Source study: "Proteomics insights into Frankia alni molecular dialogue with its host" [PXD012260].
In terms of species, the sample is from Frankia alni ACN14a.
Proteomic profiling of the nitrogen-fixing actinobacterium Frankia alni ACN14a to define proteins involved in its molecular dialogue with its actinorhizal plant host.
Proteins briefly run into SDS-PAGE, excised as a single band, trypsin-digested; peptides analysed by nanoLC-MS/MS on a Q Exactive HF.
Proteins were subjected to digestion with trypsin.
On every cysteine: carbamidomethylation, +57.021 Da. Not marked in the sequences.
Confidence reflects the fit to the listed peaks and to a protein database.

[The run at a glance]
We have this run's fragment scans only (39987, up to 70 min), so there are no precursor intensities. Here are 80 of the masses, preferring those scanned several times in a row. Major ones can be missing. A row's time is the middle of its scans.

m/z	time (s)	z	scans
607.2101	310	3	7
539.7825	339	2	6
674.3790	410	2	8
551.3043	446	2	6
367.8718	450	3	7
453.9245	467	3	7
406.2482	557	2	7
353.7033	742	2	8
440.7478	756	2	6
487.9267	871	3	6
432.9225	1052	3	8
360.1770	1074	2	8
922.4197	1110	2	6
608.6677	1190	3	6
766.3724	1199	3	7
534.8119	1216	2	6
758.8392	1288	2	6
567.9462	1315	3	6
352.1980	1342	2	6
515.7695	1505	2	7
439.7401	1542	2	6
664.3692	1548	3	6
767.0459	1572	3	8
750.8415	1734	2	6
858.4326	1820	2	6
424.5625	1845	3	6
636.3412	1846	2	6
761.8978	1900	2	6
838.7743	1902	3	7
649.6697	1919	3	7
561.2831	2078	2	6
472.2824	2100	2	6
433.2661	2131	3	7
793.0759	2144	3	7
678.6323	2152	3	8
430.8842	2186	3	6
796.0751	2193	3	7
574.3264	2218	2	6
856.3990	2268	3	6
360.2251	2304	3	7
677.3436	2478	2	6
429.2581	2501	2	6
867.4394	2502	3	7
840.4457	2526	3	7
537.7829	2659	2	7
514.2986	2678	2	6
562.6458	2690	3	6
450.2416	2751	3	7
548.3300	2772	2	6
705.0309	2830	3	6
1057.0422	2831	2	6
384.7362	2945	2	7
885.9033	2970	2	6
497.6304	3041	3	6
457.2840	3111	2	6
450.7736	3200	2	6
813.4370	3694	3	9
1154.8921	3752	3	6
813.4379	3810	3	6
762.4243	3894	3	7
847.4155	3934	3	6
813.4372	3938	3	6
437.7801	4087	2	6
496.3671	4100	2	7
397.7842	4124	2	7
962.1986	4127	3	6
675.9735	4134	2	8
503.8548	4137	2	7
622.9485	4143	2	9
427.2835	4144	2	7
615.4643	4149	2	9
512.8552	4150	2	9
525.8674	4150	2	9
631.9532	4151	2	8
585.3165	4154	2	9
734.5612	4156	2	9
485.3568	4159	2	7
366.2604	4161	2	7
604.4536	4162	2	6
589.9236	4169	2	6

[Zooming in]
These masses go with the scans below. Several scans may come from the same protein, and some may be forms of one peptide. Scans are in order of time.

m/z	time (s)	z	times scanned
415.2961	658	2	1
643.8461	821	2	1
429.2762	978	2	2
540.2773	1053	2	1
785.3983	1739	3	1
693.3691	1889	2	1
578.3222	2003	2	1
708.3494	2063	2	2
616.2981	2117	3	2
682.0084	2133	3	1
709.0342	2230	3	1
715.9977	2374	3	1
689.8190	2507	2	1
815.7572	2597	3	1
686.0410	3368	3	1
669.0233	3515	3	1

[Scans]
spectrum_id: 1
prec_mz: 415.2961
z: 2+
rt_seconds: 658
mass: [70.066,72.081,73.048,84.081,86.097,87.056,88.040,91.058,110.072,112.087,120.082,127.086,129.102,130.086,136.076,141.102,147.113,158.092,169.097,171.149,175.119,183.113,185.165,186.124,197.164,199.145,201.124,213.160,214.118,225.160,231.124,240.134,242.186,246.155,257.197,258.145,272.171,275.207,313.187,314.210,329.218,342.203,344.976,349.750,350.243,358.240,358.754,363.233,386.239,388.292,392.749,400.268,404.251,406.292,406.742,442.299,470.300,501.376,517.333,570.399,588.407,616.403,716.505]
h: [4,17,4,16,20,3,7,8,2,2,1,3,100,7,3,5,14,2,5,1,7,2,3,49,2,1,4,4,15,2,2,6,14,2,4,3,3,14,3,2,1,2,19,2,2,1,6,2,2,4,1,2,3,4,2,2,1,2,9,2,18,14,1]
Suggested sequence: LKSILKK
Estimated probability: 99%
Runners-up: n/a
Fragment matches:
m/z 129.102: y1-H2O
m/z 86.097: imm L/I
m/z 588.407: y5
m/z 84.081: imm K-NH3
m/z 242.186: b2
m/z 275.207: y2
m/z 147.113: y1
m/z 130.086: y1-NH3
m/z 358.754: y6(2+)
m/z 388.292: y3
m/z 406.292: parent-H2O(2+)
m/z 257.197: y2-H2O
m/z 350.243: y6-NH3(2+)
m/z 314.210: int(SIL)
m/z 442.299: b4
m/z 570.399: y5-H2O
m/z 501.376: y4
m/z 349.750: y6-H2O(2+)
m/z 225.160: b2-NH3
m/z 716.505: y6
m/z 329.218: b3
Further peaks fit a co-eluting peptide: NVVLEKK [z=2] - b2 214.118, b3 313.187, y3 404.251, y4 517.333, y5 616.403

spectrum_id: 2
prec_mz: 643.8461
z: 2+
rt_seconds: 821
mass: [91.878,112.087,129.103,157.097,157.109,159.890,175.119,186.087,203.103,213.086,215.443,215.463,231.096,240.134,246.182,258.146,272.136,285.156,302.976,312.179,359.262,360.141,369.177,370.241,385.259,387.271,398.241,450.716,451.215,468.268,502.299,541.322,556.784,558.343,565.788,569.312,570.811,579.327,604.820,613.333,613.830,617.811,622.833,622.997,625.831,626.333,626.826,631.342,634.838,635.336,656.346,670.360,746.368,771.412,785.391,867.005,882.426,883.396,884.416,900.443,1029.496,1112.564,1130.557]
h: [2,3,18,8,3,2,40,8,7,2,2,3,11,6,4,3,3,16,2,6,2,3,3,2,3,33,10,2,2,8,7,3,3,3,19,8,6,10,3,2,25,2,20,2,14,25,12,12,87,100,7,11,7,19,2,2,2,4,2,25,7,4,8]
Suggested sequence: EVRRDEDLVR
Estimated probability: 99%
Runners-up: n/a
Fragment matches:
m/z 635.336: parent-NH3(2+)
m/z 634.838: parent-H2O(2+)
m/z 175.119: y1
m/z 387.271: y3
m/z 631.342: y5
m/z 579.327: y9(2+)
m/z 502.299: y4
m/z 656.346: b5
m/z 746.368: y6
m/z 570.811: y9-NH3(2+)
m/z 883.396: b7-NH3
m/z 1112.564: b9
m/z 272.136: int(RD)
m/z 556.784: b9(2+)
m/z 541.322: b4
m/z 112.087: imm R-NH3
m/z 157.109: y1-H2O
m/z 451.215: b7(2+)+i
m/z 450.716: b7(2+)
m/z 613.333: y5-H2O
m/z 370.241: y3-NH3
m/z 785.391: b6
Further peaks fit a co-eluting peptide: GVTEETTTGVHR [z=2] - b2 157.097, b3 258.146, y2 312.179, y4 468.268, y5 569.312, y6 670.360, y7 771.412, y9 1029.496

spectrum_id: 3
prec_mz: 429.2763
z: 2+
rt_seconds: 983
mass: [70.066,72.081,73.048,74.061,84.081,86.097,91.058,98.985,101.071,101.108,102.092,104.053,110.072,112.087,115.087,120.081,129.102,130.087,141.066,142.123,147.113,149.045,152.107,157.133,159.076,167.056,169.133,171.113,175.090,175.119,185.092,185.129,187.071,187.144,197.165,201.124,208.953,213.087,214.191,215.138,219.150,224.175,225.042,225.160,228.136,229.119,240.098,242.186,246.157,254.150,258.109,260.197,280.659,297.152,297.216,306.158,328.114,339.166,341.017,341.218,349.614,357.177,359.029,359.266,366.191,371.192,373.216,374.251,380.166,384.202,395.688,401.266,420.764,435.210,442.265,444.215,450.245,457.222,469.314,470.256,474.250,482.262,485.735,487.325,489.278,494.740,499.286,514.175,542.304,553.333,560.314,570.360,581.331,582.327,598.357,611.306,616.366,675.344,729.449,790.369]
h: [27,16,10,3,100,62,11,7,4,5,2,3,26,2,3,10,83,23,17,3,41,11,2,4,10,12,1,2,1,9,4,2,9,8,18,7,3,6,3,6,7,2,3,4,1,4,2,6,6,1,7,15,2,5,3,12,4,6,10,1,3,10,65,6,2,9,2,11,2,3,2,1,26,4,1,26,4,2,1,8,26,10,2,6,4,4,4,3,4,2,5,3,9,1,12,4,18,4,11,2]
Suggested sequence: KIEQVLK
Estimated probability: 99%
Runners-up: n/a
Fragment matches:
m/z 84.081: imm K-NH3
m/z 129.102: y1-H2O
m/z 86.097: imm L/I
m/z 147.113: y1
m/z 420.764: parent-NH3(2+)
m/z 130.087: y1-NH3
m/z 616.366: y5
m/z 72.081: imm V
m/z 260.197: y2
m/z 598.357: b5
m/z 729.449: y6
m/z 482.262: b4-NH3
m/z 357.177: int(EQV)
m/z 581.331: b5-NH3
m/z 371.192: int(IEQ)
m/z 487.325: y4
m/z 359.266: y3
m/z 339.166: int(EQV-H2O)
m/z 242.186: b2
m/z 101.108: a1
m/z 225.160: b2-NH3
m/z 499.286: b4
m/z 101.071: imm Q
m/z 570.360: a5
m/z 214.191: a2
m/z 224.175: b2-H2O
m/z 469.314: y4-H2O
m/z 341.218: int(QVL)

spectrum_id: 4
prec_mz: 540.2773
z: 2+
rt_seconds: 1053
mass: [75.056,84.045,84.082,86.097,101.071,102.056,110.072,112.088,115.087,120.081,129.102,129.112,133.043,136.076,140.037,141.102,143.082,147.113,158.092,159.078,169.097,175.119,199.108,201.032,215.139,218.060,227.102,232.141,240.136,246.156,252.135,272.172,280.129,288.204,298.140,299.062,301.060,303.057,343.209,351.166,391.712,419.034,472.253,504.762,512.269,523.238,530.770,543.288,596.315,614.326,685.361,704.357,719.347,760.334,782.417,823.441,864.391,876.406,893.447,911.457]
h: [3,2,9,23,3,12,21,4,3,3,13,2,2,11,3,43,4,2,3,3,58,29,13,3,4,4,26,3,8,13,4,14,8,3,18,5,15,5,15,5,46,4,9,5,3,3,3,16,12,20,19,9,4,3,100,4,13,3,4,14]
Suggested sequence: APEPAAAEAPR
Estimated probability: 99%
Runners-up: n/a
Fragment matches:
m/z 782.417: y8
m/z 169.097: b2
m/z 391.712: y8(2+)
m/z 141.102: a2
m/z 175.119: y1
m/z 227.102: int(PE)
m/z 614.326: y6
m/z 685.361: y7
m/z 298.140: b3
m/z 543.288: y5
m/z 343.209: y3
m/z 272.172: y2
m/z 911.457: y9
m/z 199.108: int(PE-CO)
m/z 102.056: imm E
m/z 596.315: y6-H2O
m/z 472.253: y4
m/z 240.136: int(PAA)
m/z 280.129: b3-H2O
m/z 504.762: y10(2+)
m/z 893.447: y9-H2O
m/z 112.088: imm R-NH3
m/z 143.082: int(AA)
m/z 115.087: int(AA-CO)
m/z 158.092: y1-NH3
m/z 84.045: imm E-H2O
m/z 129.112: imm R

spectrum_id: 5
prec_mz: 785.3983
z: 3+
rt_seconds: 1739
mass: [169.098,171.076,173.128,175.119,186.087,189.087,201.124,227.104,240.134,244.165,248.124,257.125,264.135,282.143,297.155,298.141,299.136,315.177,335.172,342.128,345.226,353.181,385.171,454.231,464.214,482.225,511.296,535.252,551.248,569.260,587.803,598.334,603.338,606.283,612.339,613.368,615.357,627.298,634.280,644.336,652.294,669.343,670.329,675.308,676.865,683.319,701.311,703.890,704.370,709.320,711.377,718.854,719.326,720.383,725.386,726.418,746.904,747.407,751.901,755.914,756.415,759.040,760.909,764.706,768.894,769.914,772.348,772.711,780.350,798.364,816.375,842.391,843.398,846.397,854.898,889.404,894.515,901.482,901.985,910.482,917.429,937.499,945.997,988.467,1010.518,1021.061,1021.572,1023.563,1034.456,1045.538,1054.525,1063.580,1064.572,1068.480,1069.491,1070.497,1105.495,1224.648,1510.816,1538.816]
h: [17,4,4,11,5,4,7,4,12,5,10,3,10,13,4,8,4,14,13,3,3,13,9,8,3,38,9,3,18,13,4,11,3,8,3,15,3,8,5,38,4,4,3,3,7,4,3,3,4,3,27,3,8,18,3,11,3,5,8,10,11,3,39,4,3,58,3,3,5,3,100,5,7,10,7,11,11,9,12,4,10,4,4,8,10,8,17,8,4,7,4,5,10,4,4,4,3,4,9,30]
Suggested sequence: ASRPVSKPAESLESVPPSAESTGA
Estimated probability: 99%
Runners-up: n/a
Fragment matches:
m/z 816.375: y9
m/z 769.914: b15(2+)
m/z 760.909: b15-H2O(2+)
m/z 482.225: int(PPSAE)
m/z 1538.816: b15
m/z 711.377: b14-H2O(2+)
m/z 720.383: b14(2+)
m/z 169.098: int(PA)
m/z 315.177: b3
m/z 282.143: int(PPS)
m/z 353.181: int(PPSA)
m/z 569.260: int(PPSAES)
m/z 901.985: b18-NH3(2+)
m/z 894.515: b9
m/z 726.418: b7
m/z 598.334: b6
m/z 248.124: y3
m/z 1010.518: b20(2+)
m/z 264.135: int(PPS-H2O)
m/z 385.171: int(PAES)
m/z 1510.816: a15
m/z 511.296: b5
m/z 901.482: b18-H2O(2+)
m/z 627.298: int(PAESLE)
m/z 298.141: int(PAE)
m/z 719.326: y8
m/z 1023.563: b10
m/z 676.865: b13(2+)
m/z 1045.538: b21-NH3(2+)
m/z 201.124: int(SL)
m/z 173.128: int(SL-CO)
m/z 189.087: int(ST)
m/z 937.499: b19-NH3(2+)
m/z 910.482: b18(2+)
m/z 945.997: b19(2+)
m/z 171.076: int(ST-H2O)
m/z 798.364: y9-H2O
m/z 612.339: b12(2+)
m/z 701.311: y8-H2O
m/z 603.338: b12-H2O(2+)

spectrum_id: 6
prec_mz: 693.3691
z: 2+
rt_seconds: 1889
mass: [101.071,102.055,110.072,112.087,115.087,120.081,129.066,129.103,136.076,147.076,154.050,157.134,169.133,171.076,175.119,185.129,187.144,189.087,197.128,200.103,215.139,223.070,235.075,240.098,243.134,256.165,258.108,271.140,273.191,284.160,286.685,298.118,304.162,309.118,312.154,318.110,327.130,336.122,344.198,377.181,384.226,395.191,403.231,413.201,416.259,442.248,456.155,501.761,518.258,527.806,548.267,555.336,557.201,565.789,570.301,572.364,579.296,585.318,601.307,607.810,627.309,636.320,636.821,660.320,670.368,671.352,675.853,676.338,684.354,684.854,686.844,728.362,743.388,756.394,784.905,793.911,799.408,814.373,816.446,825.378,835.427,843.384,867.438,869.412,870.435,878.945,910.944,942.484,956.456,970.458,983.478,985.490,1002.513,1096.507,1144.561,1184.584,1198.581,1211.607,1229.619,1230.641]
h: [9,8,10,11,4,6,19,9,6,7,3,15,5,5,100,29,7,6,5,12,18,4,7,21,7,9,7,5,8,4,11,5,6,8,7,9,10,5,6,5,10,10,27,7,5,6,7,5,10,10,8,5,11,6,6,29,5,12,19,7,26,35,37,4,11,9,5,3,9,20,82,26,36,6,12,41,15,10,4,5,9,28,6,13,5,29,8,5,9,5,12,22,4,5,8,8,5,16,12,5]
Suggested sequence: LAAQWEDIQRR
Estimated probability: 99%
Runners-up: n/a
Fragment matches:
m/z 175.119: y1
m/z 636.821: y10(2+)
m/z 572.364: y4
m/z 185.129: b2
m/z 985.490: y7-NH3
m/z 684.854: parent-NH3(2+)
m/z 601.307: y9(2+)
m/z 1211.607: b10
m/z 799.408: y6-NH3
m/z 157.134: a2
m/z 670.368: y5-NH3
m/z 112.087: imm R-NH3
m/z 814.373: b7
m/z 384.226: b4
m/z 256.165: b3
m/z 101.071: imm Q
m/z 1184.584: y9-NH3
m/z 102.055: imm E
m/z 565.789: y8(2+)
m/z 570.301: b5
m/z 344.198: y5(2+)
m/z 442.248: y3-NH3
m/z 555.336: y4-NH3
m/z 501.761: y7(2+)
m/z 271.140: int(AAQ)
m/z 1002.513: y7

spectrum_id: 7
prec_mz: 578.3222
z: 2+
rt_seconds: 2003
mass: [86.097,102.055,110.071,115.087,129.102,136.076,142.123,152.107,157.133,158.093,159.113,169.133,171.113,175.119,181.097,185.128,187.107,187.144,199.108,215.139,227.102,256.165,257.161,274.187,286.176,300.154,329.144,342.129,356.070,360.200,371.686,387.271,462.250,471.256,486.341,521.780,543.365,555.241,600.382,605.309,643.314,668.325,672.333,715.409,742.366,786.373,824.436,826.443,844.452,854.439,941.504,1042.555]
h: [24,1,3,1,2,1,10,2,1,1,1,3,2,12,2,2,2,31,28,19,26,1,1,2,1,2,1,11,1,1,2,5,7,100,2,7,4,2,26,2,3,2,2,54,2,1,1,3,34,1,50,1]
Suggested sequence: ITPEDGGVIVR
Estimated probability: 99%
Runners-up: n/a
Fragment matches:
m/z 471.256: y9(2+)
m/z 715.409: y7
m/z 941.504: y9
m/z 844.452: y8
m/z 187.144: a2
m/z 199.108: int(TP)
m/z 227.102: int(PE)
m/z 600.382: y6
m/z 86.097: imm L/I
m/z 215.139: b2
m/z 175.119: y1
m/z 342.129: int(PED)
m/z 462.250: y9-H2O(2+)
m/z 521.780: y10(2+)
m/z 387.271: y3
m/z 543.365: y5
m/z 826.443: y8-H2O
m/z 274.187: y2
m/z 486.341: y4
m/z 171.113: int(TP-CO)
m/z 555.241: int(PEDGGV)
m/z 181.097: int(TP-H2O)
m/z 102.055: imm E
m/z 257.161: y2-NH3
m/z 158.093: y1-NH3
m/z 1042.555: y10
m/z 329.144: int(DGGV)

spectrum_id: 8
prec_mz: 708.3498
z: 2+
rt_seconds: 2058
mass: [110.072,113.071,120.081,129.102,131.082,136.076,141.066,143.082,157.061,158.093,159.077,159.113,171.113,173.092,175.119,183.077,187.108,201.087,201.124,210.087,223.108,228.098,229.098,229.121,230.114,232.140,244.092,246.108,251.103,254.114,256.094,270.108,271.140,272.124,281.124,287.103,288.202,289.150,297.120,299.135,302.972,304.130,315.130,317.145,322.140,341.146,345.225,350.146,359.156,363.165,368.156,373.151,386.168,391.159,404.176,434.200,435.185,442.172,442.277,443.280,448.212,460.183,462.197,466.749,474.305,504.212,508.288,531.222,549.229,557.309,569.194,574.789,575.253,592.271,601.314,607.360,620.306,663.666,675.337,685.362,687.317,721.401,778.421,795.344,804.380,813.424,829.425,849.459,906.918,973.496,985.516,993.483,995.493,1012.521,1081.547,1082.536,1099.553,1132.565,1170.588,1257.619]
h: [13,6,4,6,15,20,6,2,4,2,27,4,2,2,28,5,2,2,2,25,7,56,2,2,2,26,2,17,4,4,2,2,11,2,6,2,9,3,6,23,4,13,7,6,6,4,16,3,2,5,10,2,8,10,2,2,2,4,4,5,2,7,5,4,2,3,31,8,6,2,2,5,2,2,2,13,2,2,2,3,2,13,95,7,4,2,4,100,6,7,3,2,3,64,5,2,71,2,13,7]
Suggested sequence: ASSASYAGNVYLGR
Estimated probability: 99%
Runners-up: n/a
Fragment matches:
m/z 849.459: y8
m/z 778.421: y7
m/z 1099.553: y10
m/z 1012.521: y9
m/z 228.098: b3-H2O
m/z 508.288: y4
m/z 175.119: y1
m/z 159.077: b2
m/z 232.140: y2
m/z 299.135: b4-H2O
m/z 136.076: imm Y
m/z 246.108: b3
m/z 345.225: y3
m/z 131.082: a2
m/z 1170.588: y11
m/z 607.360: y5
m/z 721.401: y6
m/z 304.130: int(ASY-H2O)
m/z 271.140: int(GNV)
m/z 386.168: b5-H2O
m/z 1257.619: y12
m/z 223.108: int(SY-CO)
m/z 317.145: b4
m/z 322.140: int(ASY)
m/z 141.066: b2-H2O
m/z 549.229: b6-H2O
m/z 1081.547: y10-H2O
m/z 251.103: int(SY)
m/z 289.150: a4
m/z 995.493: y9-NH3
m/z 620.306: y12-H2O(2+)
m/z 158.093: y1-NH3
m/z 404.176: b5
m/z 171.113: int(LG)
m/z 1082.536: y10-NH3

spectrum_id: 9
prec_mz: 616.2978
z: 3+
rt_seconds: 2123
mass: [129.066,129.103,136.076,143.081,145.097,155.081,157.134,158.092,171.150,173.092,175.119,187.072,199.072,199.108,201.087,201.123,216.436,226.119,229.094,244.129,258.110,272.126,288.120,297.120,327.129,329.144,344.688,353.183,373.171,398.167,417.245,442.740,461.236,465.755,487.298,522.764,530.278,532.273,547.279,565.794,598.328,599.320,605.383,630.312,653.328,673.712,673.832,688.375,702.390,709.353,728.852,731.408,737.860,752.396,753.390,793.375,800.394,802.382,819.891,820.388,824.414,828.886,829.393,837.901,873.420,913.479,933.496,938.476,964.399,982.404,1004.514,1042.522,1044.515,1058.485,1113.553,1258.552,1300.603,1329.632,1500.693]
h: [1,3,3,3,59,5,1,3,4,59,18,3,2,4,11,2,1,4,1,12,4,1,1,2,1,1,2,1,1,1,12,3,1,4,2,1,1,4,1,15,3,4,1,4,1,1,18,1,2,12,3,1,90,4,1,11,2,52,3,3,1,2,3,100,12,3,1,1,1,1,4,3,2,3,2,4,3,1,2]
Suggested sequence: TAAEGASEAELERDIER
Estimated probability: 99%
Runners-up: n/a
Fragment matches:
m/z 837.901: y15(2+)
m/z 737.860: y13(2+)
m/z 173.092: b2
m/z 145.097: a2
m/z 802.382: y14(2+)
m/z 175.119: y1
m/z 673.832: y11(2+)
m/z 565.794: y9(2+)
m/z 417.245: y3
m/z 244.129: b3
m/z 873.420: y16(2+)
m/z 709.353: y12(2+)
m/z 793.375: y14-H2O(2+)
m/z 201.087: int(AE)
m/z 155.081: b2-H2O
m/z 258.110: int(AEG)
m/z 630.312: y10(2+)
m/z 465.755: y7(2+)
m/z 532.273: y4
m/z 226.119: b3-H2O
m/z 1042.522: y8-NH3
m/z 829.393: y15-NH3(2+)
m/z 913.479: y7-NH3
m/z 143.081: int(AA)
m/z 158.092: y1-NH3
m/z 728.852: y13-H2O(2+)
m/z 187.072: int(EG)
m/z 1113.553: y9-NH3
m/z 344.688: y5(2+)
m/z 800.394: y6-NH3
m/z 373.171: b4
m/z 288.120: int(ASE)
m/z 329.144: int(AAEG)
m/z 272.126: int(AAE)
m/z 129.066: int(GA)
m/z 1329.632: y11-NH3
m/z 688.375: y5
m/z 530.278: y8(2+)

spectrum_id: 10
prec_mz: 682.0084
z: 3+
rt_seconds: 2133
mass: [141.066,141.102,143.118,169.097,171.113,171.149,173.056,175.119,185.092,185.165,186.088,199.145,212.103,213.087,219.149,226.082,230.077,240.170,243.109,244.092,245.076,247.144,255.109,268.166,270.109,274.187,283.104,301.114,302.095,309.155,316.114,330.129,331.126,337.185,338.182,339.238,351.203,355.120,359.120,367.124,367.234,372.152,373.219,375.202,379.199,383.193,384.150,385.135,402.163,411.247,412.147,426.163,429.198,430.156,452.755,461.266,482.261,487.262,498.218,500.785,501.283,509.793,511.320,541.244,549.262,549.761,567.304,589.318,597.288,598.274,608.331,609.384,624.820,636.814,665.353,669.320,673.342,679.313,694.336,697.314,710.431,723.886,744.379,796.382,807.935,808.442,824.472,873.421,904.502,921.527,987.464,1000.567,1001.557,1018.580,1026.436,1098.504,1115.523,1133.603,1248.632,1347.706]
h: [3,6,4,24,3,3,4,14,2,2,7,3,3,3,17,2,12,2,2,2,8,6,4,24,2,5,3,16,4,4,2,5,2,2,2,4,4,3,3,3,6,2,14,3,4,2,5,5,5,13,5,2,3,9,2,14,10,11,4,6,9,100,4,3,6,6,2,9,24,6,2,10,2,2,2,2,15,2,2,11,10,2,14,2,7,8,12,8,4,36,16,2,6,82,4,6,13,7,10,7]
Suggested sequence: AGGDEPAVVDDPPNTVVHVR
Estimated probability: 99%
Runners-up: n/a
Fragment matches:
m/z 509.793: y9(2+)
m/z 1018.580: y9
m/z 921.527: y8
m/z 268.166: int(PAV)
m/z 169.097: int(PA)
m/z 597.288: int(PAVVDD)
m/z 301.114: b4
m/z 175.119: y1
m/z 461.266: y8(2+)
m/z 411.247: y3
m/z 824.472: y7
m/z 230.077: int(GGD)
m/z 697.314: b8
m/z 710.431: y6
m/z 1248.632: y11
m/z 482.261: int(PAVVD)
m/z 609.384: y5
m/z 501.283: y9-NH3(2+)
m/z 430.156: b5
m/z 808.442: y15(2+)+i
m/z 245.076: int(DE)
m/z 807.935: y15(2+)
m/z 1133.603: y10
m/z 186.088: b3
m/z 1347.706: y12
m/z 1001.557: y9-NH3
m/z 367.234: int(PAVV)
m/z 500.785: y9-H2O(2+)
m/z 141.102: int(PA-CO)
m/z 412.147: b5-H2O
m/z 330.129: int(VDD)
m/z 402.163: a5
m/z 274.187: y2
m/z 904.502: y8-NH3
m/z 1026.436: b11
m/z 173.056: int(GD)
m/z 143.118: int(AV-CO)
m/z 309.155: int(PPN)
m/z 359.120: int(GGDE)
m/z 171.113: int(AV)
m/z 283.104: b4-H2O
m/z 213.087: int(DP)
m/z 429.198: int(VVDD)
m/z 171.149: int(VV-CO)
m/z 199.145: int(VV)
m/z 212.103: int(PN)
m/z 723.886: y13(2+)
m/z 669.320: a8
m/z 452.755: y8-NH3(2+)
m/z 1000.567: y9-H2O
m/z 185.092: int(DP-CO)
m/z 567.304: y10(2+)
m/z 624.820: y11(2+)
m/z 665.353: y12-H2O(2+)
m/z 796.382: b9
Further peaks fit a co-eluting peptide: FVQNEAWNPTR [z=2] - b2 247.144, y3 373.219, b3 375.202, y4 487.262, y5 673.342, y6 744.379, y7 873.421, y8 987.464, y9 1115.523

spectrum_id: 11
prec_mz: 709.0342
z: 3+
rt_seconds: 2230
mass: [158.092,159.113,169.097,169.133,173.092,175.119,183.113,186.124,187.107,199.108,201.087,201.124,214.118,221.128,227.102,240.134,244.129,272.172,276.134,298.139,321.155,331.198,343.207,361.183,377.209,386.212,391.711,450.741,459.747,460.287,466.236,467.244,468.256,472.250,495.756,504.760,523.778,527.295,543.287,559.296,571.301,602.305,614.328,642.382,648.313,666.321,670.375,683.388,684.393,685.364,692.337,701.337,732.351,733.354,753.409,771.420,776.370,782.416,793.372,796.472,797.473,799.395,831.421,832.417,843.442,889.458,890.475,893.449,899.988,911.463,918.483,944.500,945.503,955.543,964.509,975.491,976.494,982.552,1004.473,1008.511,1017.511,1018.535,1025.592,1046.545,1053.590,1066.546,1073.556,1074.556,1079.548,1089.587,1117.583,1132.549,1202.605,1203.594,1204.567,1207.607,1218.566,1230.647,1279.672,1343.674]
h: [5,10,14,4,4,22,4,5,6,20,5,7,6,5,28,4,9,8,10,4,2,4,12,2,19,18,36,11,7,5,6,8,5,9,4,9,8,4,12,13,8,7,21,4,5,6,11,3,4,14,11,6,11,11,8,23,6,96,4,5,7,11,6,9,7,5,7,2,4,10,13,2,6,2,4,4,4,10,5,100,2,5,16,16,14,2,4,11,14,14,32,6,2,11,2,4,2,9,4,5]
Against scan 4, this peptide measures about 1045.54 Da heavier. Recurring here: that scan's y4, y5, y6, y7, y8, y8(2+), y9 and y10(2+). Shifted by that mass: that scan's b3 to 1343.674 (b12 here).
Suggested sequence: RPVAM[Oxidation]VTFQAPEPAAAEAPR
Estimated probability: 99%
Runners-up: n/a
Fragment matches:
m/z 1008.511: y10
m/z 782.416: y8
m/z 391.711: y8(2+)
m/z 1117.583: b10
m/z 227.102: int(PE)
m/z 771.420: b7
m/z 175.119: y1
m/z 614.328: y6
m/z 199.108: int(PE-CO)
m/z 377.209: b7-H2O(2+)
m/z 386.212: b7(2+)
m/z 1046.545: b9
m/z 1089.587: a10
m/z 169.097: int(AP)
m/z 1053.590: b10-CH4SO
m/z 1079.548: y11
m/z 685.364: y7
m/z 918.483: b8
m/z 559.296: b10(2+)
m/z 543.287: y5
m/z 343.207: y3
m/z 670.375: b6
m/z 450.741: b8-H2O(2+)
m/z 911.463: y9
m/z 276.134: int(FQ)
m/z 982.552: b9-CH4SO
m/z 504.760: y10(2+)
m/z 472.250: y4
m/z 753.409: b7-H2O
m/z 523.778: b9(2+)
m/z 272.172: y2
m/z 571.301: b5
m/z 201.124: int(VT)
m/z 459.747: b8(2+)
m/z 214.118: int(AAA)
m/z 158.092: y1-NH3
m/z 201.087: int(AE)
m/z 1343.674: b12
m/z 173.092: int(AE-CO)
m/z 976.494: y19-NH3(2+)
m/z 240.134: int(PAA)
m/z 298.139: int(APE)
m/z 183.113: int(VT-H2O)
m/z 1279.672: b12-CH4SO
m/z 1207.607: y12
m/z 495.756: y10-H2O(2+)
m/z 893.449: y9-H2O
Further peaks fit a co-eluting peptide: SVGVELVGETNPSK [z=2] - b2 187.107, b3 244.129, y3 331.198, b7 684.393, y7 732.351, y8 831.421, y9 944.500

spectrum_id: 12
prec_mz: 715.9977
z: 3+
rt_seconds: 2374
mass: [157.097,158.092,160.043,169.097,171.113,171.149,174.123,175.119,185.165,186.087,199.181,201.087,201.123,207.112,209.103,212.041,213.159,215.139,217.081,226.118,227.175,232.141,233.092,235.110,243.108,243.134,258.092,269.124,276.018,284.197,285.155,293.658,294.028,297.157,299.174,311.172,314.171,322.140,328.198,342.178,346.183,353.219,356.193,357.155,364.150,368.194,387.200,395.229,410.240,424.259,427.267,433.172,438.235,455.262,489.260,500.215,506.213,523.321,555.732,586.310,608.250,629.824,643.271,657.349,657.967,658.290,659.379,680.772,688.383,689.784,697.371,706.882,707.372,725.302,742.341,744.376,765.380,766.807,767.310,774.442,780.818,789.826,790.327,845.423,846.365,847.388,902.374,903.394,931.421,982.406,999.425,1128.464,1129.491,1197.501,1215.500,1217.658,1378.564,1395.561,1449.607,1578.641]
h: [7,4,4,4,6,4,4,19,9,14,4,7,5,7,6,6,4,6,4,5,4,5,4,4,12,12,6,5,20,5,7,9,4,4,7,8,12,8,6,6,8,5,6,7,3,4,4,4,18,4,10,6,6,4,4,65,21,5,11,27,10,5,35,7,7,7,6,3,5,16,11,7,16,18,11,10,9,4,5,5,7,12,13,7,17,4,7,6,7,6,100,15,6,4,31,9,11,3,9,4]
Suggested sequence: VGQGLLEAYSEPCVHCNGR
Estimated probability: 99%
Runners-up: n/a
Fragment matches:
m/z 999.425: y8
m/z 500.215: y8(2+)
m/z 643.271: y5
m/z 1215.500: y10
m/z 506.213: y4
m/z 175.119: y1
m/z 725.302: y12(2+)
m/z 846.365: y14(2+)
m/z 689.784: y11(2+)
m/z 1128.464: y9
m/z 186.087: int(GQ)
m/z 790.327: y13(2+)+i
m/z 243.108: int(GQG)
m/z 243.134: int(LE)
m/z 314.171: int(LEA)
m/z 789.826: y13(2+)
m/z 742.341: y6
m/z 555.732: y9-H2O(2+)
m/z 1378.564: y11
m/z 427.267: a5
m/z 608.250: y10(2+)
m/z 1449.607: y12
m/z 346.183: y3
m/z 322.140: y5(2+)
m/z 201.087: int(EA)
m/z 902.374: y7
m/z 207.112: int(AY-CO)
m/z 285.155: b3
m/z 780.818: y13-H2O(2+)
m/z 157.097: b2
m/z 931.421: y16(2+)
m/z 342.178: b4
m/z 215.139: int(LE-CO)
m/z 258.092: int(PC)
m/z 171.113: int(GL)
m/z 438.235: b5-NH3
m/z 982.406: y8-NH3
m/z 356.193: int(GQGL)
m/z 284.197: int(GLL)
m/z 232.141: y2
m/z 227.175: int(LL)
m/z 235.110: int(AY)
m/z 1578.641: y13
m/z 217.081: int(SE)
m/z 158.092: y1-NH3
m/z 1197.501: y10-H2O
m/z 455.262: b5
m/z 199.181: int(LL-CO)
m/z 364.150: int(EAY)
m/z 680.772: y11-H2O(2+)

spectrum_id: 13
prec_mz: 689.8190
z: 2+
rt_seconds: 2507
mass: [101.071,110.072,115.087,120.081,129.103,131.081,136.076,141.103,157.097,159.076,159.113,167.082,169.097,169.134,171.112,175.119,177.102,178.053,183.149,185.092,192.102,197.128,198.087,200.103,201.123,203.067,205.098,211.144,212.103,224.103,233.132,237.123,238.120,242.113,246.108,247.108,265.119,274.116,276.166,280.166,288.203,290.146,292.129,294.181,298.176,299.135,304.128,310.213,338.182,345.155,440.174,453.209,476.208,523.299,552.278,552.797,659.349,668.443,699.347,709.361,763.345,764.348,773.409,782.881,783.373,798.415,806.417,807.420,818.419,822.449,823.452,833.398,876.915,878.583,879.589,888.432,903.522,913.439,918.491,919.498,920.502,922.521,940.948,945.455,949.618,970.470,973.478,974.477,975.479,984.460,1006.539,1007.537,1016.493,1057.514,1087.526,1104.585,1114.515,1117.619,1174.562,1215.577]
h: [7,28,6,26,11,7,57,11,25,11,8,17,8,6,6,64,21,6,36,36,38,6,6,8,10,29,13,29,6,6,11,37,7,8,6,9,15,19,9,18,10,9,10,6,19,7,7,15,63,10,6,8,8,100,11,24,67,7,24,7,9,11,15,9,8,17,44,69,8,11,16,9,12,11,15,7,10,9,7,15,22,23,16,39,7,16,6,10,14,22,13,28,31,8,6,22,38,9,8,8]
Suggested sequence: YTGSGDVFVDYR
Estimated probability: 99%
Runners-up: n/a
Fragment matches:
m/z 175.119: y1
m/z 338.182: y2
m/z 136.076: imm Y
m/z 1114.515: y10
m/z 237.123: a2
m/z 120.081: imm F
m/z 699.347: y5
m/z 798.415: y6
m/z 970.470: y8
m/z 265.119: b2
m/z 552.278: y4
m/z 247.108: b2-H2O
m/z 913.439: y7
m/z 1215.577: y11
m/z 453.209: y3
m/z 304.128: b3-H2O
m/z 246.108: int(TGS)

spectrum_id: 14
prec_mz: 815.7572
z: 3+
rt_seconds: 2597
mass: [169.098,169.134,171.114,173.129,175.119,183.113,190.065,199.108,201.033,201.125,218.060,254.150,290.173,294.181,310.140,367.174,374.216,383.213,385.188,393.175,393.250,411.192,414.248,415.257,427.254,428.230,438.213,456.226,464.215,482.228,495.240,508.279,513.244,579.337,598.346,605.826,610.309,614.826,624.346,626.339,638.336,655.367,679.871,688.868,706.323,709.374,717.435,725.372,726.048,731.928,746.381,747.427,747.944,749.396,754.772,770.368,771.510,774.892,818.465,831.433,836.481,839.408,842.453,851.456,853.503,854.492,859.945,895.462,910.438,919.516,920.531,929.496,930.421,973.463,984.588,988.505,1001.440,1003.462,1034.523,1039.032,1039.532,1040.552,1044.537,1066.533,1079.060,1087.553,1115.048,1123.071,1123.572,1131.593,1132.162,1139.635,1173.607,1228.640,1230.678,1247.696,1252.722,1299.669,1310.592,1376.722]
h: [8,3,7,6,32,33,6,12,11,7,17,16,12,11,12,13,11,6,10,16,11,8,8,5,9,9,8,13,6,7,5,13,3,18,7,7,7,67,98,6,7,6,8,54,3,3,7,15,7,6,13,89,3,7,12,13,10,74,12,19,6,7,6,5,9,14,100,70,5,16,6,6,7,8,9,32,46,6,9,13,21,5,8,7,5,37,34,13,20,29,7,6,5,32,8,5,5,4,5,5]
Suggested sequence: VTAPTWAGIGDEPPAEPVSRPAAR
Estimated probability: 99%
Runners-up: n/a
Fragment matches:
m/z 859.945: y17(2+)
m/z 624.346: y12(2+)
m/z 774.892: y15(2+)
m/z 895.462: y18(2+)
m/z 688.868: y13(2+)
m/z 1087.553: y21(2+)
m/z 183.113: b2-H2O
m/z 175.119: y1
m/z 988.505: y19(2+)
m/z 1039.532: y20(2+)+i
m/z 1123.572: y22(2+)+i
m/z 831.433: y16(2+)
m/z 254.150: b3-H2O
m/z 725.372: y21(3+)
m/z 456.226: int(APTW)
m/z 1039.032: y20(2+)
m/z 746.381: y14(2+)
m/z 367.174: int(PTW-H2O)
m/z 1123.071: y22(2+)
m/z 199.108: int(PT)
m/z 385.188: int(PTW)
m/z 427.254: y8(2+)
m/z 853.503: y8
m/z 428.230: int(WAGI)
m/z 679.871: y13-H2O(2+)
m/z 169.098: int(AP)
m/z 414.248: y4
m/z 171.114: int(GI)
m/z 638.336: b6-H2O
m/z 201.125: b2
m/z 836.481: y8-NH3
m/z 173.129: a2
m/z 1247.696: y12
m/z 1173.607: y23(2+)
m/z 1376.722: y13
m/z 513.244: int(PTWAG)
m/z 709.374: b7-H2O
Further peaks fit a co-eluting peptide: GCPPVVDFDCAPPDTAPAPVAHR [z=3] - b2 218.060, y3 383.213, y5 579.337, y7 747.427, y8 818.465, y9 919.516, y11 1131.593, y12 1228.640

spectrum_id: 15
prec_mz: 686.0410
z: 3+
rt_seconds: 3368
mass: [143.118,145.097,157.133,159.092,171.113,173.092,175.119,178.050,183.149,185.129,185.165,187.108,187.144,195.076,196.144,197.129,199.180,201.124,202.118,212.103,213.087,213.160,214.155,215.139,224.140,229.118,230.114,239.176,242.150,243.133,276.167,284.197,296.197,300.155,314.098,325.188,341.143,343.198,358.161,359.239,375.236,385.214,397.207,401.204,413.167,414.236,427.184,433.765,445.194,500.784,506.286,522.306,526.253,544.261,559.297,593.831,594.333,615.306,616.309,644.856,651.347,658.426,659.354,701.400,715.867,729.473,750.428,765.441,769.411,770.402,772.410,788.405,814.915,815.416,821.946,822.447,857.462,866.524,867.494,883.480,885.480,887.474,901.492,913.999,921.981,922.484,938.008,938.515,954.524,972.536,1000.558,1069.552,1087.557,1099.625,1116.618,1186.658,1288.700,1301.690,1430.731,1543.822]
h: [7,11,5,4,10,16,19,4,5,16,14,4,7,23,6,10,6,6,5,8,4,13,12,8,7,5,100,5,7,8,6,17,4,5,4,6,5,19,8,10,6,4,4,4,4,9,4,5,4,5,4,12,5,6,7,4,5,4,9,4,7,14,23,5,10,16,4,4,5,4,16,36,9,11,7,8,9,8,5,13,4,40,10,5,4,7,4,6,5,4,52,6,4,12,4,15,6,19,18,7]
Suggested sequence: TQIAVLEDSVLVEHFVTR
Estimated probability: 99%
Runners-up: n/a
Fragment matches:
m/z 230.114: b2
m/z 1000.558: y8
m/z 887.474: y7
m/z 788.405: y6
m/z 175.119: y1
m/z 343.198: b3
m/z 1301.690: y11
m/z 1430.731: y12
m/z 284.197: int(IAV)
m/z 772.410: y13(2+)
m/z 185.129: int(IA)
m/z 1186.658: y10
m/z 185.165: int(VL-CO)
m/z 213.160: int(VL)
m/z 1099.625: y9
m/z 522.306: y4
m/z 214.155: int(QI-CO)
m/z 171.113: int(AV)
m/z 715.867: y12(2+)
m/z 857.462: y15(2+)
m/z 414.236: b4
m/z 243.133: int(LE)
m/z 212.103: b2-H2O
m/z 358.161: int(LED)
m/z 822.447: y14(2+)+i
m/z 215.139: int(LE-CO)
m/z 242.150: int(QI)
m/z 651.347: y11(2+)
m/z 1543.822: y13
m/z 821.946: y14(2+)
m/z 143.118: int(AV-CO)
m/z 276.167: y2
m/z 375.236: y3
m/z 201.124: int(VT)
m/z 325.188: b3-H2O
m/z 229.118: int(VE)
m/z 500.784: y8(2+)
m/z 157.133: int(IA-CO)
m/z 202.118: a2
m/z 594.333: y10(2+)+i
m/z 913.999: y16(2+)
m/z 213.087: b2-NH3
m/z 445.194: int(LEDS)
m/z 770.402: y6-H2O
m/z 187.108: int(SV)
m/z 593.831: y10(2+)
m/z 397.207: b4-NH3

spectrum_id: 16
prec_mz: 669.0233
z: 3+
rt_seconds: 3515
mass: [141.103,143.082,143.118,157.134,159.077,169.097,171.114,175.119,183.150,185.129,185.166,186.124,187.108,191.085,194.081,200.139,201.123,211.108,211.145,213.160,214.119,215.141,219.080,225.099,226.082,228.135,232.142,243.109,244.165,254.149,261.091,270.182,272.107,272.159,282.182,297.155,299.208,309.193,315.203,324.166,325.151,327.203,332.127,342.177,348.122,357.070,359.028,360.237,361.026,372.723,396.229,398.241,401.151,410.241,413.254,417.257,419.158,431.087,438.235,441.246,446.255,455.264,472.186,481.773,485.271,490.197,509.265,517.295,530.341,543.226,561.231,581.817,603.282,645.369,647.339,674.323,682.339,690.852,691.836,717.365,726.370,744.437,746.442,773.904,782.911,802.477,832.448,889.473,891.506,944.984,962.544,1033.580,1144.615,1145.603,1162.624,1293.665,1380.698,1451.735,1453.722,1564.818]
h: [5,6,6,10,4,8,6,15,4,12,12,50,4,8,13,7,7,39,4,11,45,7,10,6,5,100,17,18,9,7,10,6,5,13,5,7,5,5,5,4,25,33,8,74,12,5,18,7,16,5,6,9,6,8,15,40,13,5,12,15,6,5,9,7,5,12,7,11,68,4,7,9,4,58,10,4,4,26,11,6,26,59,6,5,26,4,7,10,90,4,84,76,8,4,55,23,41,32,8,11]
Suggested sequence: VQNVLASMEAAFVDIGKGR
Estimated probability: 99%
Runners-up: n/a
Fragment matches:
m/z 228.135: b2
m/z 891.506: y8
m/z 962.544: y9
m/z 1033.580: y10
m/z 342.177: b3
m/z 530.341: y5
m/z 744.437: y7
m/z 645.369: y6
m/z 1162.624: y11
m/z 186.124: int(GK)
m/z 214.119: int(NV)
m/z 1380.698: y13
m/z 417.257: y4
m/z 211.108: b2-NH3
m/z 327.203: int(NVL)
m/z 1451.735: y14
m/z 690.852: y13(2+)
m/z 782.911: y15(2+)
m/z 726.370: y14(2+)
m/z 325.151: b3-NH3
m/z 1293.665: y12
m/z 243.109: int(QN)
m/z 232.142: y2
m/z 413.254: a4
m/z 175.119: y1
m/z 441.246: b4
m/z 272.159: int(LAS)
m/z 419.158: int(ASME)
m/z 348.122: int(SME)
m/z 185.166: int(VL-CO)
m/z 185.129: int(LA)
m/z 517.295: y10(2+)
m/z 213.160: int(VL)
m/z 1564.818: y15
m/z 219.080: int(SM)
m/z 889.473: y17(2+)
m/z 647.339: y12(2+)
m/z 261.091: int(ME)
m/z 157.134: int(LA-CO)
m/z 581.817: y11(2+)
m/z 398.241: int(NVLA)
m/z 191.085: int(SM-CO)
m/z 332.127: int(MEA)
m/z 1144.615: y11-H2O
m/z 200.139: a2
m/z 832.448: y16(2+)
m/z 481.773: y9(2+)
m/z 360.237: y3
m/z 254.149: int(LAS-H2O)
m/z 143.082: int(AA)
m/z 446.255: y8(2+)
m/z 717.365: y14-H2O(2+)
m/z 171.114: int(IG)
m/z 143.118: int(IG-CO)
m/z 455.264: int(QNVL)
m/z 372.723: y7(2+)
m/z 299.208: int(IGK)
m/z 773.904: y15-H2O(2+)
m/z 324.166: b3-H2O
m/z 1145.603: y11-NH3
m/z 682.339: y13-NH3(2+)
m/z 944.984: y18-NH3(2+)
m/z 159.077: int(AS)

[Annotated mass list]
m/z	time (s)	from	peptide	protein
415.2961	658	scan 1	LKSILKK	Ribonuclease E (Q0RPG0)
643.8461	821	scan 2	EVRRDEDLVR	Ribonuclease E (Q0RPG0)
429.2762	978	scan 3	KIEQVLK	Ribonuclease E (Q0RPG0)
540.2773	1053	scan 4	APEPAAAEAPR	Ribonuclease E (Q0RPG0)
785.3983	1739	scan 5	ASRPVSKPAESLESVPPSAESTGA	Ribonuclease E (Q0RPG0)
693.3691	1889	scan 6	LAAQWEDIQRR	Ribonuclease E (Q0RPG0)
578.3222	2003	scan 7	ITPEDGGVIVR	Ribonuclease E (Q0RPG0)
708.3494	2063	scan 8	ASSASYAGNVYLGR	Ribonuclease E (Q0RPG0)
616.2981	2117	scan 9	TAAEGASEAELERDIER	Ribonuclease E (Q0RPG0)
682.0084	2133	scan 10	AGGDEPAVVDDPPNTVVHVR	Ribonuclease E (Q0RPG0)
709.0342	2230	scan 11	RPVAM[Oxidation]VTFQAPEPAAAEAPR	Ribonuclease E (Q0RPG0)
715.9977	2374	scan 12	VGQGLLEAYSEPCVHCNGR	Ribonuclease E (Q0RPG0)
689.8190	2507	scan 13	YTGSGDVFVDYR	Ribonuclease E (Q0RPG0)
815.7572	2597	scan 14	VTAPTWAGIGDEPPAEPVSRPAAR	Ribonuclease E (Q0RPG0)
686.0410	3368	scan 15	TQIAVLEDSVLVEHFVTR	Ribonuclease E (Q0RPG0)
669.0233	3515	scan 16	VQNVLASMEAAFVDIGKGR	Ribonuclease E (Q0RPG0)

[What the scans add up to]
- Scans 1, 2, 3, 4, 5, 6, 7, 8, 9, 10, 11, 12, 13, 14, 15 and 16: 16 peptides of Ribonuclease E (FRAAL1923, Q0RPG0). These scans cover residues 485-528, 687-716, 770-820, 842-848, 903-948, 1009-1020, 1143-1161 and 1350-1373 of its 1373 residues.